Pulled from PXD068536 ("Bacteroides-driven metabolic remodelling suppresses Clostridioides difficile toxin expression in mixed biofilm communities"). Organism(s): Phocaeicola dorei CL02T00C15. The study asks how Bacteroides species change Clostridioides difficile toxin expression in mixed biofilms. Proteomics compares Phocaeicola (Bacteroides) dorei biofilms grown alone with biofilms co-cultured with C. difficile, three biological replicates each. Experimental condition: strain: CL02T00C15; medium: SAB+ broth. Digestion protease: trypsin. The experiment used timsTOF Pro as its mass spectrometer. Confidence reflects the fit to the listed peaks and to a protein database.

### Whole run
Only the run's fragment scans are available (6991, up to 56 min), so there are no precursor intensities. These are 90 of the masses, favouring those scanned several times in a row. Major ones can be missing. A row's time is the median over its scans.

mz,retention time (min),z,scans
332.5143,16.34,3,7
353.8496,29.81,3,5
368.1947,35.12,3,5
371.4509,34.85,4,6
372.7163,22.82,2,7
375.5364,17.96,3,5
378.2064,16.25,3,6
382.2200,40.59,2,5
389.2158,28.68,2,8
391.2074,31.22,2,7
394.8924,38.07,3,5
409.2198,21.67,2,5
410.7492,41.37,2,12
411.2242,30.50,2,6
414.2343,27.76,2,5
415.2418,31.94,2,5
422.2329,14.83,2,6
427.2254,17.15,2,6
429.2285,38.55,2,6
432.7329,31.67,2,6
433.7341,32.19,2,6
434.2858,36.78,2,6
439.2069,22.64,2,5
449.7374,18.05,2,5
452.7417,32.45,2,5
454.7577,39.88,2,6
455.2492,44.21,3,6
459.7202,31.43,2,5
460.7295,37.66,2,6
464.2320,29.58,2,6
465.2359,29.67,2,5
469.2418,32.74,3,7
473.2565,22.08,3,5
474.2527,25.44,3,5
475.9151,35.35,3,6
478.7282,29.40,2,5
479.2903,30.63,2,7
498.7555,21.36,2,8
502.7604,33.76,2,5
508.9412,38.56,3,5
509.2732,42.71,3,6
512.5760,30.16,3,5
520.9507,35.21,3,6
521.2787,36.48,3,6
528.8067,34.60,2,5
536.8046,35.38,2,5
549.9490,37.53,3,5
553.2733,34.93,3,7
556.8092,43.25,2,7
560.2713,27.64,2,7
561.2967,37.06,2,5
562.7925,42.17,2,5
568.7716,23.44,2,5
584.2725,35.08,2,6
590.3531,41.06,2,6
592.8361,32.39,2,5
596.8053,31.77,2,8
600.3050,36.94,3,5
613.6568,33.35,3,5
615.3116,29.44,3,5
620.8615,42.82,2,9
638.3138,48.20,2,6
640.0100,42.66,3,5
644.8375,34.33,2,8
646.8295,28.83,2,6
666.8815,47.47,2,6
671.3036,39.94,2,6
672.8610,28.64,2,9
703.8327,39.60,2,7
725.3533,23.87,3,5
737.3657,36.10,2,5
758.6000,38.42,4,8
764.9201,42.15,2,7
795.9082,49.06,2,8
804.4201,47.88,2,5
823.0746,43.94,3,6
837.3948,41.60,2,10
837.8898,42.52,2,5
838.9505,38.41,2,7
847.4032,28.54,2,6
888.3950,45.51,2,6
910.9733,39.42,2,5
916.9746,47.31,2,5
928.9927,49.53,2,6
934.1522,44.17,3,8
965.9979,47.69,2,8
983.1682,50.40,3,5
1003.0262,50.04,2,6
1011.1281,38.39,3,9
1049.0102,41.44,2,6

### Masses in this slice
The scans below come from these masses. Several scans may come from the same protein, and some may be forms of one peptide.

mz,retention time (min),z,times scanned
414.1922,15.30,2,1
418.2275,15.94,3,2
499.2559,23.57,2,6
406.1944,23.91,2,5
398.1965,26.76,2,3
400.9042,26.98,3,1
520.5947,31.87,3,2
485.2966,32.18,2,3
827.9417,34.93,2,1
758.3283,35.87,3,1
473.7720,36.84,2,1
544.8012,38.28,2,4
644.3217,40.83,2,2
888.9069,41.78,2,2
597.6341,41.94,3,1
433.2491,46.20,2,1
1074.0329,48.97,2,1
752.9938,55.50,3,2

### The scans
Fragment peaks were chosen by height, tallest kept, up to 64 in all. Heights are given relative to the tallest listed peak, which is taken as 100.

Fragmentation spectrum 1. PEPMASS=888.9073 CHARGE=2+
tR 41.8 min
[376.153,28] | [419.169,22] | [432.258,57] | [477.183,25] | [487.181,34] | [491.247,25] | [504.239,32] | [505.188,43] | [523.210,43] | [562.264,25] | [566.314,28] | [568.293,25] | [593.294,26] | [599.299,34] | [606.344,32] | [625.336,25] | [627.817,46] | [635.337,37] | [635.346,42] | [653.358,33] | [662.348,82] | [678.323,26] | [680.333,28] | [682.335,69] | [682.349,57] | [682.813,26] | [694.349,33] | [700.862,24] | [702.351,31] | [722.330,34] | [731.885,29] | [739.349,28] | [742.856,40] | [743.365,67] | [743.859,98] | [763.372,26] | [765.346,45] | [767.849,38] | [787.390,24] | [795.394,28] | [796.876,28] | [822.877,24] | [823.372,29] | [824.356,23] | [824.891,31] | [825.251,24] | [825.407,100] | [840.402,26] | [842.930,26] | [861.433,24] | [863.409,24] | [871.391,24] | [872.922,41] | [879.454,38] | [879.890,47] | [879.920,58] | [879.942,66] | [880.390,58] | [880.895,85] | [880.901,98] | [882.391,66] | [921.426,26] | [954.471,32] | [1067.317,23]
Assigned peaks:
* 376.153 = b(3)-H2O+
* 432.258 = y(4)+
* 505.188 = b(4)-H2O+
* 523.210 = b(4)+
* 599.299 = y(10)++
* 627.817 = y(11)++
* 662.348 = y(6)+
* 742.856 = y(13)++
* 824.356 = b(7)+
* 825.407 = y(7)+
* 879.890 = prec-H2O++
* 880.390 = prec-NH3++
* 880.895 = prec-NH3++ 13C
Call: EYTEGPFQYTEGSIR
Assignment confidence: 0.99
Source protein: adenosylhomocysteine nucleosidase (DWW04_09715, A0A0K2HGX9)

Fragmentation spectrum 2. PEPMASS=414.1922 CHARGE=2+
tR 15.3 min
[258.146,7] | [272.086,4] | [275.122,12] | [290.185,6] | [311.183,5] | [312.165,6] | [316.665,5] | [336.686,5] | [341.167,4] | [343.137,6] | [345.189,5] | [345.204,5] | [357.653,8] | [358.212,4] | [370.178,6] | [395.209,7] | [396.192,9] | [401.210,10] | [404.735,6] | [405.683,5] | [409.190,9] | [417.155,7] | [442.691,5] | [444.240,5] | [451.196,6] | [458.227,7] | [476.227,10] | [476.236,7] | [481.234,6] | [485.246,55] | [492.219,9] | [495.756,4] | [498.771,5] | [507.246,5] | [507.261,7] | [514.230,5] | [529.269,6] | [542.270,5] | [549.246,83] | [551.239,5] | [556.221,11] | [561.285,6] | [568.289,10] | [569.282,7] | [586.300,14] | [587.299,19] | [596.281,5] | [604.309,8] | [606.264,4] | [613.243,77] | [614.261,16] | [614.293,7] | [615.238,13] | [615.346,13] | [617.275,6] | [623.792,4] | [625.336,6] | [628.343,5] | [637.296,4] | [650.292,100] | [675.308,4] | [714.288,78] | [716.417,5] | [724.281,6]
Assigned peaks:
* 345.189 = y(3)-CH4SO+
* 357.653 = y(6)++
* 405.683 = prec-NH3++
* 409.190 = y(3)+
* 492.219 = y(4)-CH4SO+
* 549.246 = y(5)-CH4SO+
* 556.221 = y(4)+
* 613.243 = y(5)+
* 650.292 = y(6)-CH4SO+
* 714.288 = y(6)+
Call: LTGM[Oxidation]SM[Oxidation]R
Assignment confidence: 0.99
Source protein: Glyceraldehyde-3-phosphate dehydrogenase (gap, A0A076J4V9)

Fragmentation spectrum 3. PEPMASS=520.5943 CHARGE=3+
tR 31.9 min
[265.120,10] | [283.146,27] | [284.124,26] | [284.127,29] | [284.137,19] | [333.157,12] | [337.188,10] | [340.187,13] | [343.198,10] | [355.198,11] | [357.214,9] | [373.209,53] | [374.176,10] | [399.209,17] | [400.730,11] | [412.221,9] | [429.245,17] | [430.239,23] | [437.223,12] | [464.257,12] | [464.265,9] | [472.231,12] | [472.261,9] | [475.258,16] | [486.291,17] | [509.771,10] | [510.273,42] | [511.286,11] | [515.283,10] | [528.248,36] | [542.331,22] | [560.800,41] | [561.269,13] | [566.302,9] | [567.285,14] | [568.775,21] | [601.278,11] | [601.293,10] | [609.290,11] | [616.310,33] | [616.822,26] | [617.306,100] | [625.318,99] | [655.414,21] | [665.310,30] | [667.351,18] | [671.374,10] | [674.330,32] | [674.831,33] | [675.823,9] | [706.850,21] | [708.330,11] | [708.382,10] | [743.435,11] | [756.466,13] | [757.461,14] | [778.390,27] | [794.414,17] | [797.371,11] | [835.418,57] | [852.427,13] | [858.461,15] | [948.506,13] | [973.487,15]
Assigned peaks:
* 283.146 = a(2)+
* 333.157 = y(5)++
* 343.198 = int. TALG
* 399.209 = y(3)+
* 510.273 = y(9)++
* 528.248 = y(4)+
* 560.800 = y(10)++
* 616.310 = y(11)-H2O++
* 625.318 = y(11)++
* 665.310 = y(5)+
* 706.850 = y(12)++
* 778.390 = y(6)+
* 835.418 = y(7)+
* 948.506 = y(8)+
Call: FYETALGLHESHR
Assignment confidence: 0.99
Source protein: Lactoylglutathione lyase (GKD17_09035, A0A858XLJ3)

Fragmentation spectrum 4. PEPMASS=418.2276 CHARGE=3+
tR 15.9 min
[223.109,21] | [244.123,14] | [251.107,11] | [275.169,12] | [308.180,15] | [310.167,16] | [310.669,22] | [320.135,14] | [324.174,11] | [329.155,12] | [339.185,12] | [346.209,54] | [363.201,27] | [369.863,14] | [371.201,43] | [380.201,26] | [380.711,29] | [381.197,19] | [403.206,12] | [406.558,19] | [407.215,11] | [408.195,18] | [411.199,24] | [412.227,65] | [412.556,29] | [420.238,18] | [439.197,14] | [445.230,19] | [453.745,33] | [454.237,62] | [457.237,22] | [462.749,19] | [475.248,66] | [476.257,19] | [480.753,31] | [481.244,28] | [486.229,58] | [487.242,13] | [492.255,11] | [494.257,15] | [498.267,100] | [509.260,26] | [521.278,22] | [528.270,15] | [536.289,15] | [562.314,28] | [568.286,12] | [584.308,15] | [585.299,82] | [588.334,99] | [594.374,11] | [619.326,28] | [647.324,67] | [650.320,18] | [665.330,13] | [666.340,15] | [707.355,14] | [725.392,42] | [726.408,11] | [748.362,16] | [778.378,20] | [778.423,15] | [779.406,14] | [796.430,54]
Assigned peaks:
* 275.169 = y(3)+
* 346.209 = y(4)+
* 363.201 = y(7)++
* 380.711 = b(7)-H2O++
* 381.197 = b(7)-NH3++
* 412.227 = prec-H2O+++
* 412.556 = prec-NH3+++
* 445.230 = b(8)-H2O++
* 453.745 = y(9)-H2O++
* 454.237 = b(8)++
* 457.237 = b(4)+
* 462.749 = y(9)++
* 475.248 = y(5)+
* 480.753 = b(9)-H2O++
* 481.244 = b(9)-NH3++
* 498.267 = y(10)++
* 509.260 = b(10)-H2O++
* 528.270 = b(5)+
* 562.314 = y(11)++
* 588.334 = y(6)+
* 647.324 = b(6)-H2O+
* 665.330 = b(6)+
* 725.392 = y(7)+
* 778.423 = b(7)+
* 779.406 = y(8)-NH3+
* 796.430 = y(8)+
Call: EKAQAHIEAGAK
Assignment confidence: 0.99
Source protein: Glyceraldehyde-3-phosphate dehydrogenase (gap, A0A076J4V9)

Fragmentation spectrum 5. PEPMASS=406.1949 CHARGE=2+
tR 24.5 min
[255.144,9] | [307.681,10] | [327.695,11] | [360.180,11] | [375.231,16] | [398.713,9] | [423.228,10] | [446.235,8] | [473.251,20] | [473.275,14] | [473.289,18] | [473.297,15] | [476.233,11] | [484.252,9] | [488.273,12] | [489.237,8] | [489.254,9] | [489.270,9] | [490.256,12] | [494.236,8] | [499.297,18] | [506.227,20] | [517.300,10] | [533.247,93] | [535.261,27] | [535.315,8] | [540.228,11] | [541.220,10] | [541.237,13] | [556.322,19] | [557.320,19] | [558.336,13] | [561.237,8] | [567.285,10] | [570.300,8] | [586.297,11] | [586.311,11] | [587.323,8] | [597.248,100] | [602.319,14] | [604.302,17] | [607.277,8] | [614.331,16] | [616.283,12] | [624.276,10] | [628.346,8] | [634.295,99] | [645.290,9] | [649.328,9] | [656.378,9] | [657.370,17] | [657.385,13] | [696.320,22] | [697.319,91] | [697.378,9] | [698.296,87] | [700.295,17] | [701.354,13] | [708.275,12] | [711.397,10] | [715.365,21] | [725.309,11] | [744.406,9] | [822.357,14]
Against scan 2, this peptide measures about 15.99 Da lighter. Moved by the same mass: scan 2's y(4)+ to 540.228, y(5)+ to 597.248, y(6)+ to 698.296.
Assigned peaks:
* 533.247 = y(5)-CH4SO+
* 540.228 = y(4)+
* 597.248 = y(5)+
* 634.295 = y(6)-CH4SO+
* 698.296 = y(6)+
Call: LTGMSM[Oxidation]R
Assignment confidence: 0.60
Could also be: LTGM[Oxidation]SMR (confidence 0.35)
Source protein: Glyceraldehyde-3-phosphate dehydrogenase (gap, A0A076J4V9)

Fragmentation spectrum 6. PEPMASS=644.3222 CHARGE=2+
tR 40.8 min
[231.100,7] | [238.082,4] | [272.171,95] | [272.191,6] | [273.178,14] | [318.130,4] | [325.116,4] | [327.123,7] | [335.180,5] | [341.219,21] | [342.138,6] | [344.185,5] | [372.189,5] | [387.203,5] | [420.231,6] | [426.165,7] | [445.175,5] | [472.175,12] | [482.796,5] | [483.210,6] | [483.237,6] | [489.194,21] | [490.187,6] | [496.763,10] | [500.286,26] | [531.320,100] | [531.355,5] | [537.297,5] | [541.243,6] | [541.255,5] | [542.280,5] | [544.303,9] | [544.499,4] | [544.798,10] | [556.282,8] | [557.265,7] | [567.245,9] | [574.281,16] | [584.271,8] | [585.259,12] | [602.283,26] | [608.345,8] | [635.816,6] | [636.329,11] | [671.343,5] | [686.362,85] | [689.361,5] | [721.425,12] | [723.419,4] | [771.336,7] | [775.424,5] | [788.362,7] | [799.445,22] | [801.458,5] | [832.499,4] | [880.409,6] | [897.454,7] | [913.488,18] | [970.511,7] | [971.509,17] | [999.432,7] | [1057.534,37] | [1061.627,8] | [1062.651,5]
Assigned peaks:
* 231.100 = b(2)+
* 272.171 = y(2)+
* 318.130 = b(3)+
* 372.189 = int. SGNI
* 387.203 = y(3)+
* 489.194 = b(5)+
* 500.286 = y(4)+
* 574.281 = a(6)+
* 584.271 = b(6)-H2O+
* 602.283 = b(6)+
* 686.362 = y(5)+
* 771.336 = b(7)-NH3+
* 788.362 = b(7)+
* 799.445 = y(6)+
* 913.488 = y(7)+
* 970.511 = y(8)+
* 1057.534 = y(9)+
Call: TESGNIWLDPR
Assignment confidence: 0.99
Source protein: Tyrosine--tRNA ligase (tyrS, A0A076INP6)

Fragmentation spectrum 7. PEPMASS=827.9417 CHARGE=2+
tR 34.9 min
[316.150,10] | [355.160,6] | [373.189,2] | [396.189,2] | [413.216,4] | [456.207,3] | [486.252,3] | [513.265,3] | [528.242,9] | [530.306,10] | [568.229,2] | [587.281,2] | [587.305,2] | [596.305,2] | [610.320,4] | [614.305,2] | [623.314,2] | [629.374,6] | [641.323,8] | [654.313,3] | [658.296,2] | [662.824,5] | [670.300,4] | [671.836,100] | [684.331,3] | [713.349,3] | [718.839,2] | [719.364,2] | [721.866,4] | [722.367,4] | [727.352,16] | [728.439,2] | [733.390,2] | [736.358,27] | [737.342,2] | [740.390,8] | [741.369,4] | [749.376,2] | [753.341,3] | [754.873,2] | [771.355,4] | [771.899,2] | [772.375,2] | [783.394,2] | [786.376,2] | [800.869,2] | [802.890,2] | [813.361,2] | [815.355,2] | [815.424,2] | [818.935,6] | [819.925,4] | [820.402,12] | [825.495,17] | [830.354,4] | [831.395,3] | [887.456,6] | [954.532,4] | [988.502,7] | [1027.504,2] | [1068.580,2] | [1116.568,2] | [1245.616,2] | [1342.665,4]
Assigned peaks:
* 486.252 = b(5)+
* 530.306 = y(5)+
* 587.305 = b(6)+
* 629.374 = y(6)+
* 713.349 = y(14)-NH3++
* 721.866 = y(14)++
* 722.367 = y(14)++ 13C
* 728.439 = y(7)+
* 813.361 = b(8)-NH3+
* 818.935 = prec-H2O++
* 825.495 = y(8)+
* 954.532 = y(9)+
* 1068.580 = y(10)+
Call: IVSADTNEPVVGANIR
Assignment confidence: 0.99
Source protein: TonB-dependent receptor (F2Y61_18835, A0A5M5ZRU8)

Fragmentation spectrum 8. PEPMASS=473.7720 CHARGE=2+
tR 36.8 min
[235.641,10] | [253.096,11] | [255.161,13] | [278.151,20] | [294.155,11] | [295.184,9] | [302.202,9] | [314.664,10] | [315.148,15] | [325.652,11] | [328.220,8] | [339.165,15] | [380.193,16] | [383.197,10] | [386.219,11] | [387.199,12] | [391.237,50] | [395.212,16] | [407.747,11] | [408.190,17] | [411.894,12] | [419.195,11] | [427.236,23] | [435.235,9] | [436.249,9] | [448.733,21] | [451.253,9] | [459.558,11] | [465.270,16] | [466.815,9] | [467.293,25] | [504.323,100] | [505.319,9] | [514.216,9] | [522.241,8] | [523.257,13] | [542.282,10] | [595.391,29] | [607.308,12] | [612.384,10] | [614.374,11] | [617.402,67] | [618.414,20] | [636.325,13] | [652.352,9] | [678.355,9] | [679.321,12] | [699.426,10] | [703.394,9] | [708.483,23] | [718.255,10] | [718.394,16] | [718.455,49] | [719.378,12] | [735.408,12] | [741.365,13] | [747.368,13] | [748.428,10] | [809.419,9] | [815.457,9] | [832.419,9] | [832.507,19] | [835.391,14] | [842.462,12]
Assigned peaks:
* 278.151 = y(2)+
* 391.237 = y(3)+
* 407.747 = y(7)-H2O++
* 504.323 = y(4)+
* 617.402 = y(5)+
* 718.455 = y(6)+
* 815.457 = y(7)-NH3+
* 832.507 = y(7)+
Call: NNTIILMK
Assignment confidence: 0.99
Source protein: adenosylhomocysteine nucleosidase (DWW04_09715, A0A0K2HGX9)

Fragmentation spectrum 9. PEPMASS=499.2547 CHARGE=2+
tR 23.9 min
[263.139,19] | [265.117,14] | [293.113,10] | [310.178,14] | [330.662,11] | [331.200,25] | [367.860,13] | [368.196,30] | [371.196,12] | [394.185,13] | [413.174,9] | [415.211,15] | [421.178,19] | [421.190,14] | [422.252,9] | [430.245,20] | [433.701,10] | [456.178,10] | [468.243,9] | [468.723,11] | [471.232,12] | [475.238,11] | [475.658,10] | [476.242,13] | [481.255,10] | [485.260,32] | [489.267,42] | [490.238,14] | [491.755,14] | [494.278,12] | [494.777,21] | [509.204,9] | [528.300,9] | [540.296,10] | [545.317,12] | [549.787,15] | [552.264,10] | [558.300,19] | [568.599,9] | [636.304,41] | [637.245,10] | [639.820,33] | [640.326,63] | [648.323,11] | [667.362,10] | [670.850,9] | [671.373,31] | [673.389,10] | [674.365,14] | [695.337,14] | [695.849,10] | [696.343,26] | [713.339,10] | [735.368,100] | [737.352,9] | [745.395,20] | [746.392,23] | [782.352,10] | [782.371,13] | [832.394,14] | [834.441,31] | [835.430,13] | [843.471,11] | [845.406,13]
Assigned peaks:
* 263.139 = b(2)+
* 331.200 = y(3)+
* 489.267 = y(5)+
* 636.304 = y(6)+
* 671.373 = y(7)-CH4SO+
* 735.368 = y(7)+
* 834.441 = y(8)+
Call: YVVM[Oxidation]SAPSK
Assignment confidence: 0.99
Source protein: Glyceraldehyde-3-phosphate dehydrogenase (gap, A0A076J4V9)

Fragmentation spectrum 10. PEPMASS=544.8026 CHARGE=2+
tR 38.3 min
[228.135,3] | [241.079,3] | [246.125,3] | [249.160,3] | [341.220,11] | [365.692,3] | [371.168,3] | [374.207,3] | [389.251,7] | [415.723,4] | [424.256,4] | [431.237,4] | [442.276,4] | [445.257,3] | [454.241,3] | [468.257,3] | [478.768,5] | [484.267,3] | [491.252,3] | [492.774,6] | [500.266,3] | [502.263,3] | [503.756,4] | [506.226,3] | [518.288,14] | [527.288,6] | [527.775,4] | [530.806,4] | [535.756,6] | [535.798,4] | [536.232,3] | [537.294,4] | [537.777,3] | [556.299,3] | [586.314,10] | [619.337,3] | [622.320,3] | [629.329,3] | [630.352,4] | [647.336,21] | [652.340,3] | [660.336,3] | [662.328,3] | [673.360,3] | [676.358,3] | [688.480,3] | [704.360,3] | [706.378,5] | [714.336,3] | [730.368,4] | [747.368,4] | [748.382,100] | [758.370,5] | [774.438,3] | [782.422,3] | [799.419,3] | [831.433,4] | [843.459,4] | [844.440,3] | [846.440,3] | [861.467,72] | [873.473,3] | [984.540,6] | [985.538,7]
Assigned peaks:
* 228.135 = b(2)+
* 341.220 = b(3)+
* 365.692 = y(6)-H2O++
* 389.251 = y(3)+
* 424.256 = b(4)-H2O+
* 431.237 = y(7)++
* 518.288 = y(4)+
* 535.798 = prec-H2O++
* 629.329 = y(5)-H2O+
* 647.336 = y(5)+
* 730.368 = y(6)-H2O+
* 748.382 = y(6)+
* 843.459 = y(7)-H2O+
* 844.440 = y(7)-NH3+
* 861.467 = y(7)+
Call: NLLTEETLR
Assignment confidence: 0.99
Source protein: Tyrosine--tRNA ligase (tyrS, A0A076INP6)

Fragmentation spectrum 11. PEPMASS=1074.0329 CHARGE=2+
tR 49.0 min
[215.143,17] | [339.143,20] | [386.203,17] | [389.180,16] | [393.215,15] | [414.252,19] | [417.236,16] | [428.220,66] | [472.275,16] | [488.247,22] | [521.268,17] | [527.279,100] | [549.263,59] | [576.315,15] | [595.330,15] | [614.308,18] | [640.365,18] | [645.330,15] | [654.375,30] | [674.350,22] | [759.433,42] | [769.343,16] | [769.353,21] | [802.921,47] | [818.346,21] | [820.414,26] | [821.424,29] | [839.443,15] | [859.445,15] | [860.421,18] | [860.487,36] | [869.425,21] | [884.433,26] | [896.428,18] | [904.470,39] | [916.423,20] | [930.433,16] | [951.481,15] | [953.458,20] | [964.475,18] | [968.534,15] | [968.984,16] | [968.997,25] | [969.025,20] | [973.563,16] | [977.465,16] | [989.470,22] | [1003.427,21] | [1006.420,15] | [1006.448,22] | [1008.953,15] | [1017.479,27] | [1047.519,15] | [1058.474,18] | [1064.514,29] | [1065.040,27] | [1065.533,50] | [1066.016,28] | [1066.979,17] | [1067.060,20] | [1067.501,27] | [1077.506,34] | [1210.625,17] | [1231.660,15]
Assigned peaks:
* 759.433 = y(7)+
* 860.487 = y(8)+
* 953.458 = y(18)++
* 973.563 = y(9)+
* 1003.427 = b(9)+
* 1017.479 = y(19)++
Call: LQMGGSDQWGNITTGAELIR
Assignment confidence: 0.90
Source protein: Tyrosine--tRNA ligase (tyrS, A0A076INP6)

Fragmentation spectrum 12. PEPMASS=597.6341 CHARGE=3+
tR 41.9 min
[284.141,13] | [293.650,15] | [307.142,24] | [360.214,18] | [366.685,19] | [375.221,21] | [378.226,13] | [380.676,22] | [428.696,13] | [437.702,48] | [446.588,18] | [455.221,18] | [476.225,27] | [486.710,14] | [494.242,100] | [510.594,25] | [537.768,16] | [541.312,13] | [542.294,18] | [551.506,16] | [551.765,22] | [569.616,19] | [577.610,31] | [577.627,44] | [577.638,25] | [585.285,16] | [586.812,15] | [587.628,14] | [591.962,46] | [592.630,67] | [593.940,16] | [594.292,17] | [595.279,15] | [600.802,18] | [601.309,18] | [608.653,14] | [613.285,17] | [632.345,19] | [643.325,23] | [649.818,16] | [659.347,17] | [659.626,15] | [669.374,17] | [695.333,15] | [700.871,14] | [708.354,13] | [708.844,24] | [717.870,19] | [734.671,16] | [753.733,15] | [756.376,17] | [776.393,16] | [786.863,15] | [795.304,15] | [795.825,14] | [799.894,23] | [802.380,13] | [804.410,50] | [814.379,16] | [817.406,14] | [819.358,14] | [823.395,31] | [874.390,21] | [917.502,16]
Assigned peaks:
* 307.142 = b(5)++
* 375.221 = y(3)+
* 380.676 = b(6)++
* 428.696 = b(7)-H2O++
* 437.702 = b(7)++
* 476.225 = b(4)+
* 494.242 = b(8)++
* 591.962 = prec-NH3+++
* 595.279 = b(5)-H2O+
* 600.802 = b(10)++
* 613.285 = b(5)+
* 649.818 = y(11)-NH3++
* 708.844 = b(12)++
* 756.376 = b(13)-H2O++
* 804.410 = y(7)+
* 814.379 = b(14)-NH3++
* 874.390 = b(7)+
* 917.502 = y(8)+
Call: GRFDHFNINVTDLDK
Assignment confidence: 0.99
Source protein: Lactoylglutathione lyase (GKD17_09035, A0A858XLJ3)

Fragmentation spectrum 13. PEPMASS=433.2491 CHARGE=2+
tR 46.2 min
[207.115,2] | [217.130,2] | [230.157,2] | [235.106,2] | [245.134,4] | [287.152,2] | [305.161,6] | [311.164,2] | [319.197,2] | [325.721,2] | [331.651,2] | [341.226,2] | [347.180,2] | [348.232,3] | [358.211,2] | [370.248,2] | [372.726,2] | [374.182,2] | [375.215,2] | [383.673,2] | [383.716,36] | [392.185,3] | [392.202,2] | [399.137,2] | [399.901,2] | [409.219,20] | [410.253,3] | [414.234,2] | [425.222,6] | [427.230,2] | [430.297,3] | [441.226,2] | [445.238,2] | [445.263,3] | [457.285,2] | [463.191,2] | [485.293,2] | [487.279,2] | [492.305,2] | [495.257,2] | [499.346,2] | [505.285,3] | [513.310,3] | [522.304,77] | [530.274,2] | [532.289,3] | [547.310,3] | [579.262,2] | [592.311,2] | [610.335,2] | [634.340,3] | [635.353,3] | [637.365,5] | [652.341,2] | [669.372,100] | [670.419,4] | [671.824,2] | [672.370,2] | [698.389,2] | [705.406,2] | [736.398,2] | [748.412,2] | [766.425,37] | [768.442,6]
Assigned peaks:
* 207.115 = int. SF-CO
* 235.106 = int. SF
* 305.161 = y(2)-NH3+
* 358.211 = int. PFI
* 383.716 = y(6)++
* 409.219 = y(3)+
* 457.285 = b(4)+
* 495.257 = int. FISF
* 522.304 = y(4)+
* 592.311 = int. PFISF
* 652.341 = y(5)-NH3+
* 669.372 = y(5)+
* 748.412 = y(6)-H2O+
* 766.425 = y(6)+
Call: VPFISFR
Assignment confidence: 0.99
Source protein: adenosylhomocysteine nucleosidase (DWW04_09715, A0A0K2HGX9)

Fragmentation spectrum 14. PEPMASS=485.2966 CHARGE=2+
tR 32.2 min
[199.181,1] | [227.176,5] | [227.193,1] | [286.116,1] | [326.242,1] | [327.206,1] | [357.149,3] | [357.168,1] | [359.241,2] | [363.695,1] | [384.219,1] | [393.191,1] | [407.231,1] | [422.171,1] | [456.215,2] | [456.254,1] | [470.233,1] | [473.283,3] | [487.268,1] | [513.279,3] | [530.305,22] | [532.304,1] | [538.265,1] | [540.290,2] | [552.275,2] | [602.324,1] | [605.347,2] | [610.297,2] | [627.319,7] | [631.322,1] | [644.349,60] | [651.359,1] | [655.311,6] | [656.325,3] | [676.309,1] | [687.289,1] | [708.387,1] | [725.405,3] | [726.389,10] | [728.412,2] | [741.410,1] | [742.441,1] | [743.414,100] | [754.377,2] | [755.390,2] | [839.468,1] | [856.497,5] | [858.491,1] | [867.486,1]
Assigned peaks:
* 199.181 = a(2)+
* 227.176 = b(2)+
* 286.116 = int. NGN
* 326.242 = b(3)+
* 357.149 = int. NGNA
* 359.241 = y(3)+
* 363.695 = y(7)-NH3++
* 456.254 = y(4)-NH3+
* 473.283 = y(4)+
* 513.279 = y(5)-NH3+
* 530.305 = y(5)+
* 627.319 = y(6)-NH3+
* 644.349 = y(6)+
* 726.389 = y(7)-NH3+
* 743.414 = y(7)+
* 839.468 = y(8)-NH3+
* 856.497 = y(8)+
Call: LIVNGNAIR
Assignment confidence: 0.99
Source protein: Glyceraldehyde-3-phosphate dehydrogenase (gap, A0A076J4V9)

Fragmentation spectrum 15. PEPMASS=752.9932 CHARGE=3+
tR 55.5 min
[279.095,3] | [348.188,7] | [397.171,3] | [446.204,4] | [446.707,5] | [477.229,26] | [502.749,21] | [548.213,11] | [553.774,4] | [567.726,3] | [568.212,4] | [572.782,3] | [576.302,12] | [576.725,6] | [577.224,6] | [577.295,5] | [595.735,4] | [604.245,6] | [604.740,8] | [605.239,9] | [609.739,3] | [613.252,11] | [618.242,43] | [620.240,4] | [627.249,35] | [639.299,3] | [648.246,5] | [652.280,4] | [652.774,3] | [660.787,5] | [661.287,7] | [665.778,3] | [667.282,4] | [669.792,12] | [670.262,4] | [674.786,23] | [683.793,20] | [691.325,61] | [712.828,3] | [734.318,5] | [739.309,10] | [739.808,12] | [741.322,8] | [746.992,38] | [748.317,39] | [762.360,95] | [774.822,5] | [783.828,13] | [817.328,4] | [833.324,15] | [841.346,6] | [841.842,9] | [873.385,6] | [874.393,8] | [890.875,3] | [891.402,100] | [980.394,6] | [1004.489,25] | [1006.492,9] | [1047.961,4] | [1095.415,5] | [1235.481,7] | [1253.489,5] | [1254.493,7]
Assigned peaks:
* 279.095 = b(2)+
* 348.188 = y(3)+
* 446.204 = y(8)++
* 477.229 = y(4)+
* 502.749 = y(9)++
* 548.213 = b(9)++
* 567.726 = b(10)-H2O++
* 568.212 = b(10)-NH3++
* 572.782 = y(11)-H2O++
* 576.302 = y(5)+
* 576.725 = b(10)++
* 577.224 = b(10)++ 13C
* 618.242 = b(11)-H2O++
* 627.249 = b(11)++
* 639.299 = y(12)++
* 648.246 = b(5)+
* 674.786 = b(12)-H2O++
* 683.793 = b(12)++
* 691.325 = y(6)+
* 712.828 = y(13)++
* 739.309 = b(13)-H2O++
* 739.808 = b(13)-NH3++
* 746.992 = prec-H2O+++
* 748.317 = b(13)++
* 762.360 = y(7)+
* 774.822 = b(14)-H2O++
* 783.828 = b(14)++
* 833.324 = b(7)+
* 841.346 = b(15)++
* 841.842 = b(15)++ 13C
* 873.385 = y(8)-H2O+
* 874.393 = y(8)-NH3+
* 890.875 = b(16)++
* 891.402 = y(8)+
* 980.394 = b(8)+
* 1004.489 = y(9)+
* 1095.415 = b(9)+
* 1235.481 = b(11)-H2O+
* 1253.489 = b(11)+
* 1254.493 = b(11)+ 13C
Call: YDTMHGQFDGTIEADVENSK
Assignment confidence: 0.99
Source protein: Glyceraldehyde-3-phosphate dehydrogenase (gap, A0A076J4V9)

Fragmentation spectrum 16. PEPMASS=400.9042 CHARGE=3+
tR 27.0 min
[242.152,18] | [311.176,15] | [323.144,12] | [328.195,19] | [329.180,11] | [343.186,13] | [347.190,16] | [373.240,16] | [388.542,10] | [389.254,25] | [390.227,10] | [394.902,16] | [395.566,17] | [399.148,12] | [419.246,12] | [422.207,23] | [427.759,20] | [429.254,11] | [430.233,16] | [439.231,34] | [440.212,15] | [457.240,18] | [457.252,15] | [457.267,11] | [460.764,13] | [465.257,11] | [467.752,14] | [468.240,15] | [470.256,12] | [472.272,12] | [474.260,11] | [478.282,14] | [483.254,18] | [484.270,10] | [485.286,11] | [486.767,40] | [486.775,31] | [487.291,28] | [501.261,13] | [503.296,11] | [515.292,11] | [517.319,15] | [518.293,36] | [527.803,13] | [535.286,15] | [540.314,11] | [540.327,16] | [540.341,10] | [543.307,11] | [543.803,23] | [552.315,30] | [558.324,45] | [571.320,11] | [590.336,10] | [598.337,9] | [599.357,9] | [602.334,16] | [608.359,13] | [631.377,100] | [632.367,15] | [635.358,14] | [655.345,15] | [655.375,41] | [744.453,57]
Assigned peaks:
* 311.176 = b(3)-H2O+
* 329.180 = b(3)+
* 389.254 = y(3)+
* 394.902 = prec-H2O+++
* 427.759 = y(7)-H2O++
* 439.231 = b(4)-H2O+
* 440.212 = b(4)-NH3+
* 457.240 = b(4)+
* 478.282 = y(8)-H2O++
* 487.291 = y(8)++
* 501.261 = y(4)-NH3+
* 518.293 = y(4)+
* 527.803 = b(9)++
* 552.315 = b(5)-H2O+
* 631.377 = y(5)+
* 744.453 = y(6)+
Call: QVTQLLENKK
Assignment confidence: 0.99
Source protein: adenosylhomocysteine nucleosidase (DWW04_09715, A0A0K2HGX9)

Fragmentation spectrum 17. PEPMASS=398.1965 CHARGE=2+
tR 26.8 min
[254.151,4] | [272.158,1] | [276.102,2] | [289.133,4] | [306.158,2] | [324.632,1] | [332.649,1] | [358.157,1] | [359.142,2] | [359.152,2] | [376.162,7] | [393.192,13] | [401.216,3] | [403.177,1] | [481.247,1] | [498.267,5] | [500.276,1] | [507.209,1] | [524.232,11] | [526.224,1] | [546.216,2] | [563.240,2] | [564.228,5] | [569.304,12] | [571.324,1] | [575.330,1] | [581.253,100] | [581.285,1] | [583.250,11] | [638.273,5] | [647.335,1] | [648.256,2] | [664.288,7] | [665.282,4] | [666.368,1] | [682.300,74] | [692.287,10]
Compared with scan 2, the neutral mass is about 31.99 Da lighter. Moved by the same mass: that scan's y(4)+ to 524.232, y(5)+ to 581.253, y(6)+ to 682.300.
Assigned peaks:
* 254.151 = b(3)-H2O+
* 272.158 = b(3)+
* 276.102 = int. GMS
* 289.133 = y(2)-NH3+
* 306.158 = y(2)+
* 332.649 = y(6)-H2O++
* 376.162 = y(3)-NH3+
* 393.192 = y(3)+
* 507.209 = y(4)-NH3+
* 524.232 = y(4)+
* 563.240 = y(5)-H2O+
* 564.228 = y(5)-NH3+
* 581.253 = y(5)+
* 664.288 = y(6)-H2O+
* 665.282 = y(6)-NH3+
* 682.300 = y(6)+
Call: LTGMSMR
Assignment confidence: 0.99
Source protein: Glyceraldehyde-3-phosphate dehydrogenase (gap, A0A076J4V9)

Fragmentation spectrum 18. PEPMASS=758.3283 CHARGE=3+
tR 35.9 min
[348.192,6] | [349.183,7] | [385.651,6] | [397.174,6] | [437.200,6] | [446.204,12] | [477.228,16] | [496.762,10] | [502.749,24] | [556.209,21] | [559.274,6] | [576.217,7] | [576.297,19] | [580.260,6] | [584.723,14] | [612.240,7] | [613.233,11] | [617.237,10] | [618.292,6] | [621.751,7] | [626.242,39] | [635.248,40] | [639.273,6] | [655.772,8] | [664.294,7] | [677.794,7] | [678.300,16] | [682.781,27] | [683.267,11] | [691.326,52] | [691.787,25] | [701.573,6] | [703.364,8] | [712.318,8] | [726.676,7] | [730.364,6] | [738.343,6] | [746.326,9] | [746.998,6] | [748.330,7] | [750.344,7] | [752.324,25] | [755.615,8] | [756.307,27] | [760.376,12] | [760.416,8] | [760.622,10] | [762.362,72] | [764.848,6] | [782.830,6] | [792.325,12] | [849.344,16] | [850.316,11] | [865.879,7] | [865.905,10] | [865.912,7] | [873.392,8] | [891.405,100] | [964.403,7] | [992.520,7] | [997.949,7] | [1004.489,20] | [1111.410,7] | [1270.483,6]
Compared with scan 15, this peptide measures about 16.01 Da heavier. The peaks in common include that scan's y(4)+, y(5)+, y(6)+, y(7)+, y(8)+, y(8)++, y(9)+ and y(9)++. Shifted by that mass, divided by the ion's charge: that scan's b(9)+ to 1111.410, b(9)++ to 556.209, b(10)++ to 584.723, b(11)++ to 635.248, b(12)++ to 691.787.
Assigned peaks:
* 348.192 = y(3)+
* 437.200 = y(8)-H2O++
* 446.204 = y(8)++
* 477.228 = y(4)+
* 502.749 = y(9)++
* 556.209 = b(9)++
* 559.274 = y(5)-NH3+
* 576.217 = b(10)-NH3++
* 576.297 = y(5)+
* 584.723 = b(10)++
* 626.242 = b(11)-H2O++
* 635.248 = b(11)++
* 682.781 = b(12)-H2O++
* 683.267 = b(12)-NH3++
* 691.326 = y(6)+
* 691.787 = b(12)++
* 752.324 = prec-H2O+++
* 756.307 = b(13)++
* 762.362 = y(7)+
* 782.830 = b(14)-H2O++
* 849.344 = b(15)++
* 873.392 = y(8)-H2O+
* 891.405 = y(8)+
* 997.949 = y(18)++
* 1004.489 = y(9)+
* 1111.410 = b(9)+
Call: YDTM[Oxidation]HGQFDGTIEADVENSK
Assignment confidence: 0.98
Source protein: Glyceraldehyde-3-phosphate dehydrogenase (gap, A0A076J4V9)

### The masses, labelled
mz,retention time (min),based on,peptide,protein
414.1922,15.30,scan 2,LTGM[Oxidation]SM[Oxidation]R,gap
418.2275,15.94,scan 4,EKAQAHIEAGAK,gap
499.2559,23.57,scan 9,YVVM[Oxidation]SAPSK,gap
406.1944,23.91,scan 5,LTGMSM[Oxidation]R (site uncertain),gap
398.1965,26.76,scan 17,LTGMSMR,gap
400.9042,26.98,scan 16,QVTQLLENKK,adenosylhomocysteine nucleosidase (A0A0K2HGX9)
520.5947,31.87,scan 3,FYETALGLHESHR,Lactoylglutathione lyase (A0A858XLJ3)
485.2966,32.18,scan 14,LIVNGNAIR,gap
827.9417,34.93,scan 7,IVSADTNEPVVGANIR,TonB-dependent receptor (A0A5M5ZRU8)
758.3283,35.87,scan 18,YDTM[Oxidation]HGQFDGTIEADVENSK,gap
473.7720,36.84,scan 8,NNTIILMK,adenosylhomocysteine nucleosidase (A0A0K2HGX9)
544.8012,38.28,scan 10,NLLTEETLR,tyrS
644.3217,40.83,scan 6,TESGNIWLDPR,tyrS
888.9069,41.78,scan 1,EYTEGPFQYTEGSIR,adenosylhomocysteine nucleosidase (A0A0K2HGX9)
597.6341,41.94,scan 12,GRFDHFNINVTDLDK,Lactoylglutathione lyase (A0A858XLJ3)
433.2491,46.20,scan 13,VPFISFR,adenosylhomocysteine nucleosidase (A0A0K2HGX9)
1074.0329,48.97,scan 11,LQMGGSDQWGNITTGAELIR,tyrS
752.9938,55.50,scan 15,YDTMHGQFDGTIEADVENSK,gap

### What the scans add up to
- Scans 1, 8, 13 and 16: 4 peptides of adenosylhomocysteine nucleosidase (DWW04_09715, A0A0K2HGX9). These scans cover residues 15-47 and 184-190 of its 231 residues.
- Scans 2, 4, 5, 9, 14, 15, 17 and 18: 5 peptides of Glyceraldehyde-3-phosphate dehydrogenase (gap, A0A076J4V9). These scans cover residues 46-74, 105-125 and 228-234 of its 336 residues.
- Scans 3 and 12: 2 peptides of Lactoylglutathione lyase (GKD17_09035, A0A858XLJ3). These scans cover residues 5-19 and 23-35 of its 125 residues.
- Scans 6, 10 and 11: 3 peptides of Tyrosine--tRNA ligase (tyrS, A0A076INP6). These scans cover residues 85-93, 191-210 and 236-246 of its 430 residues.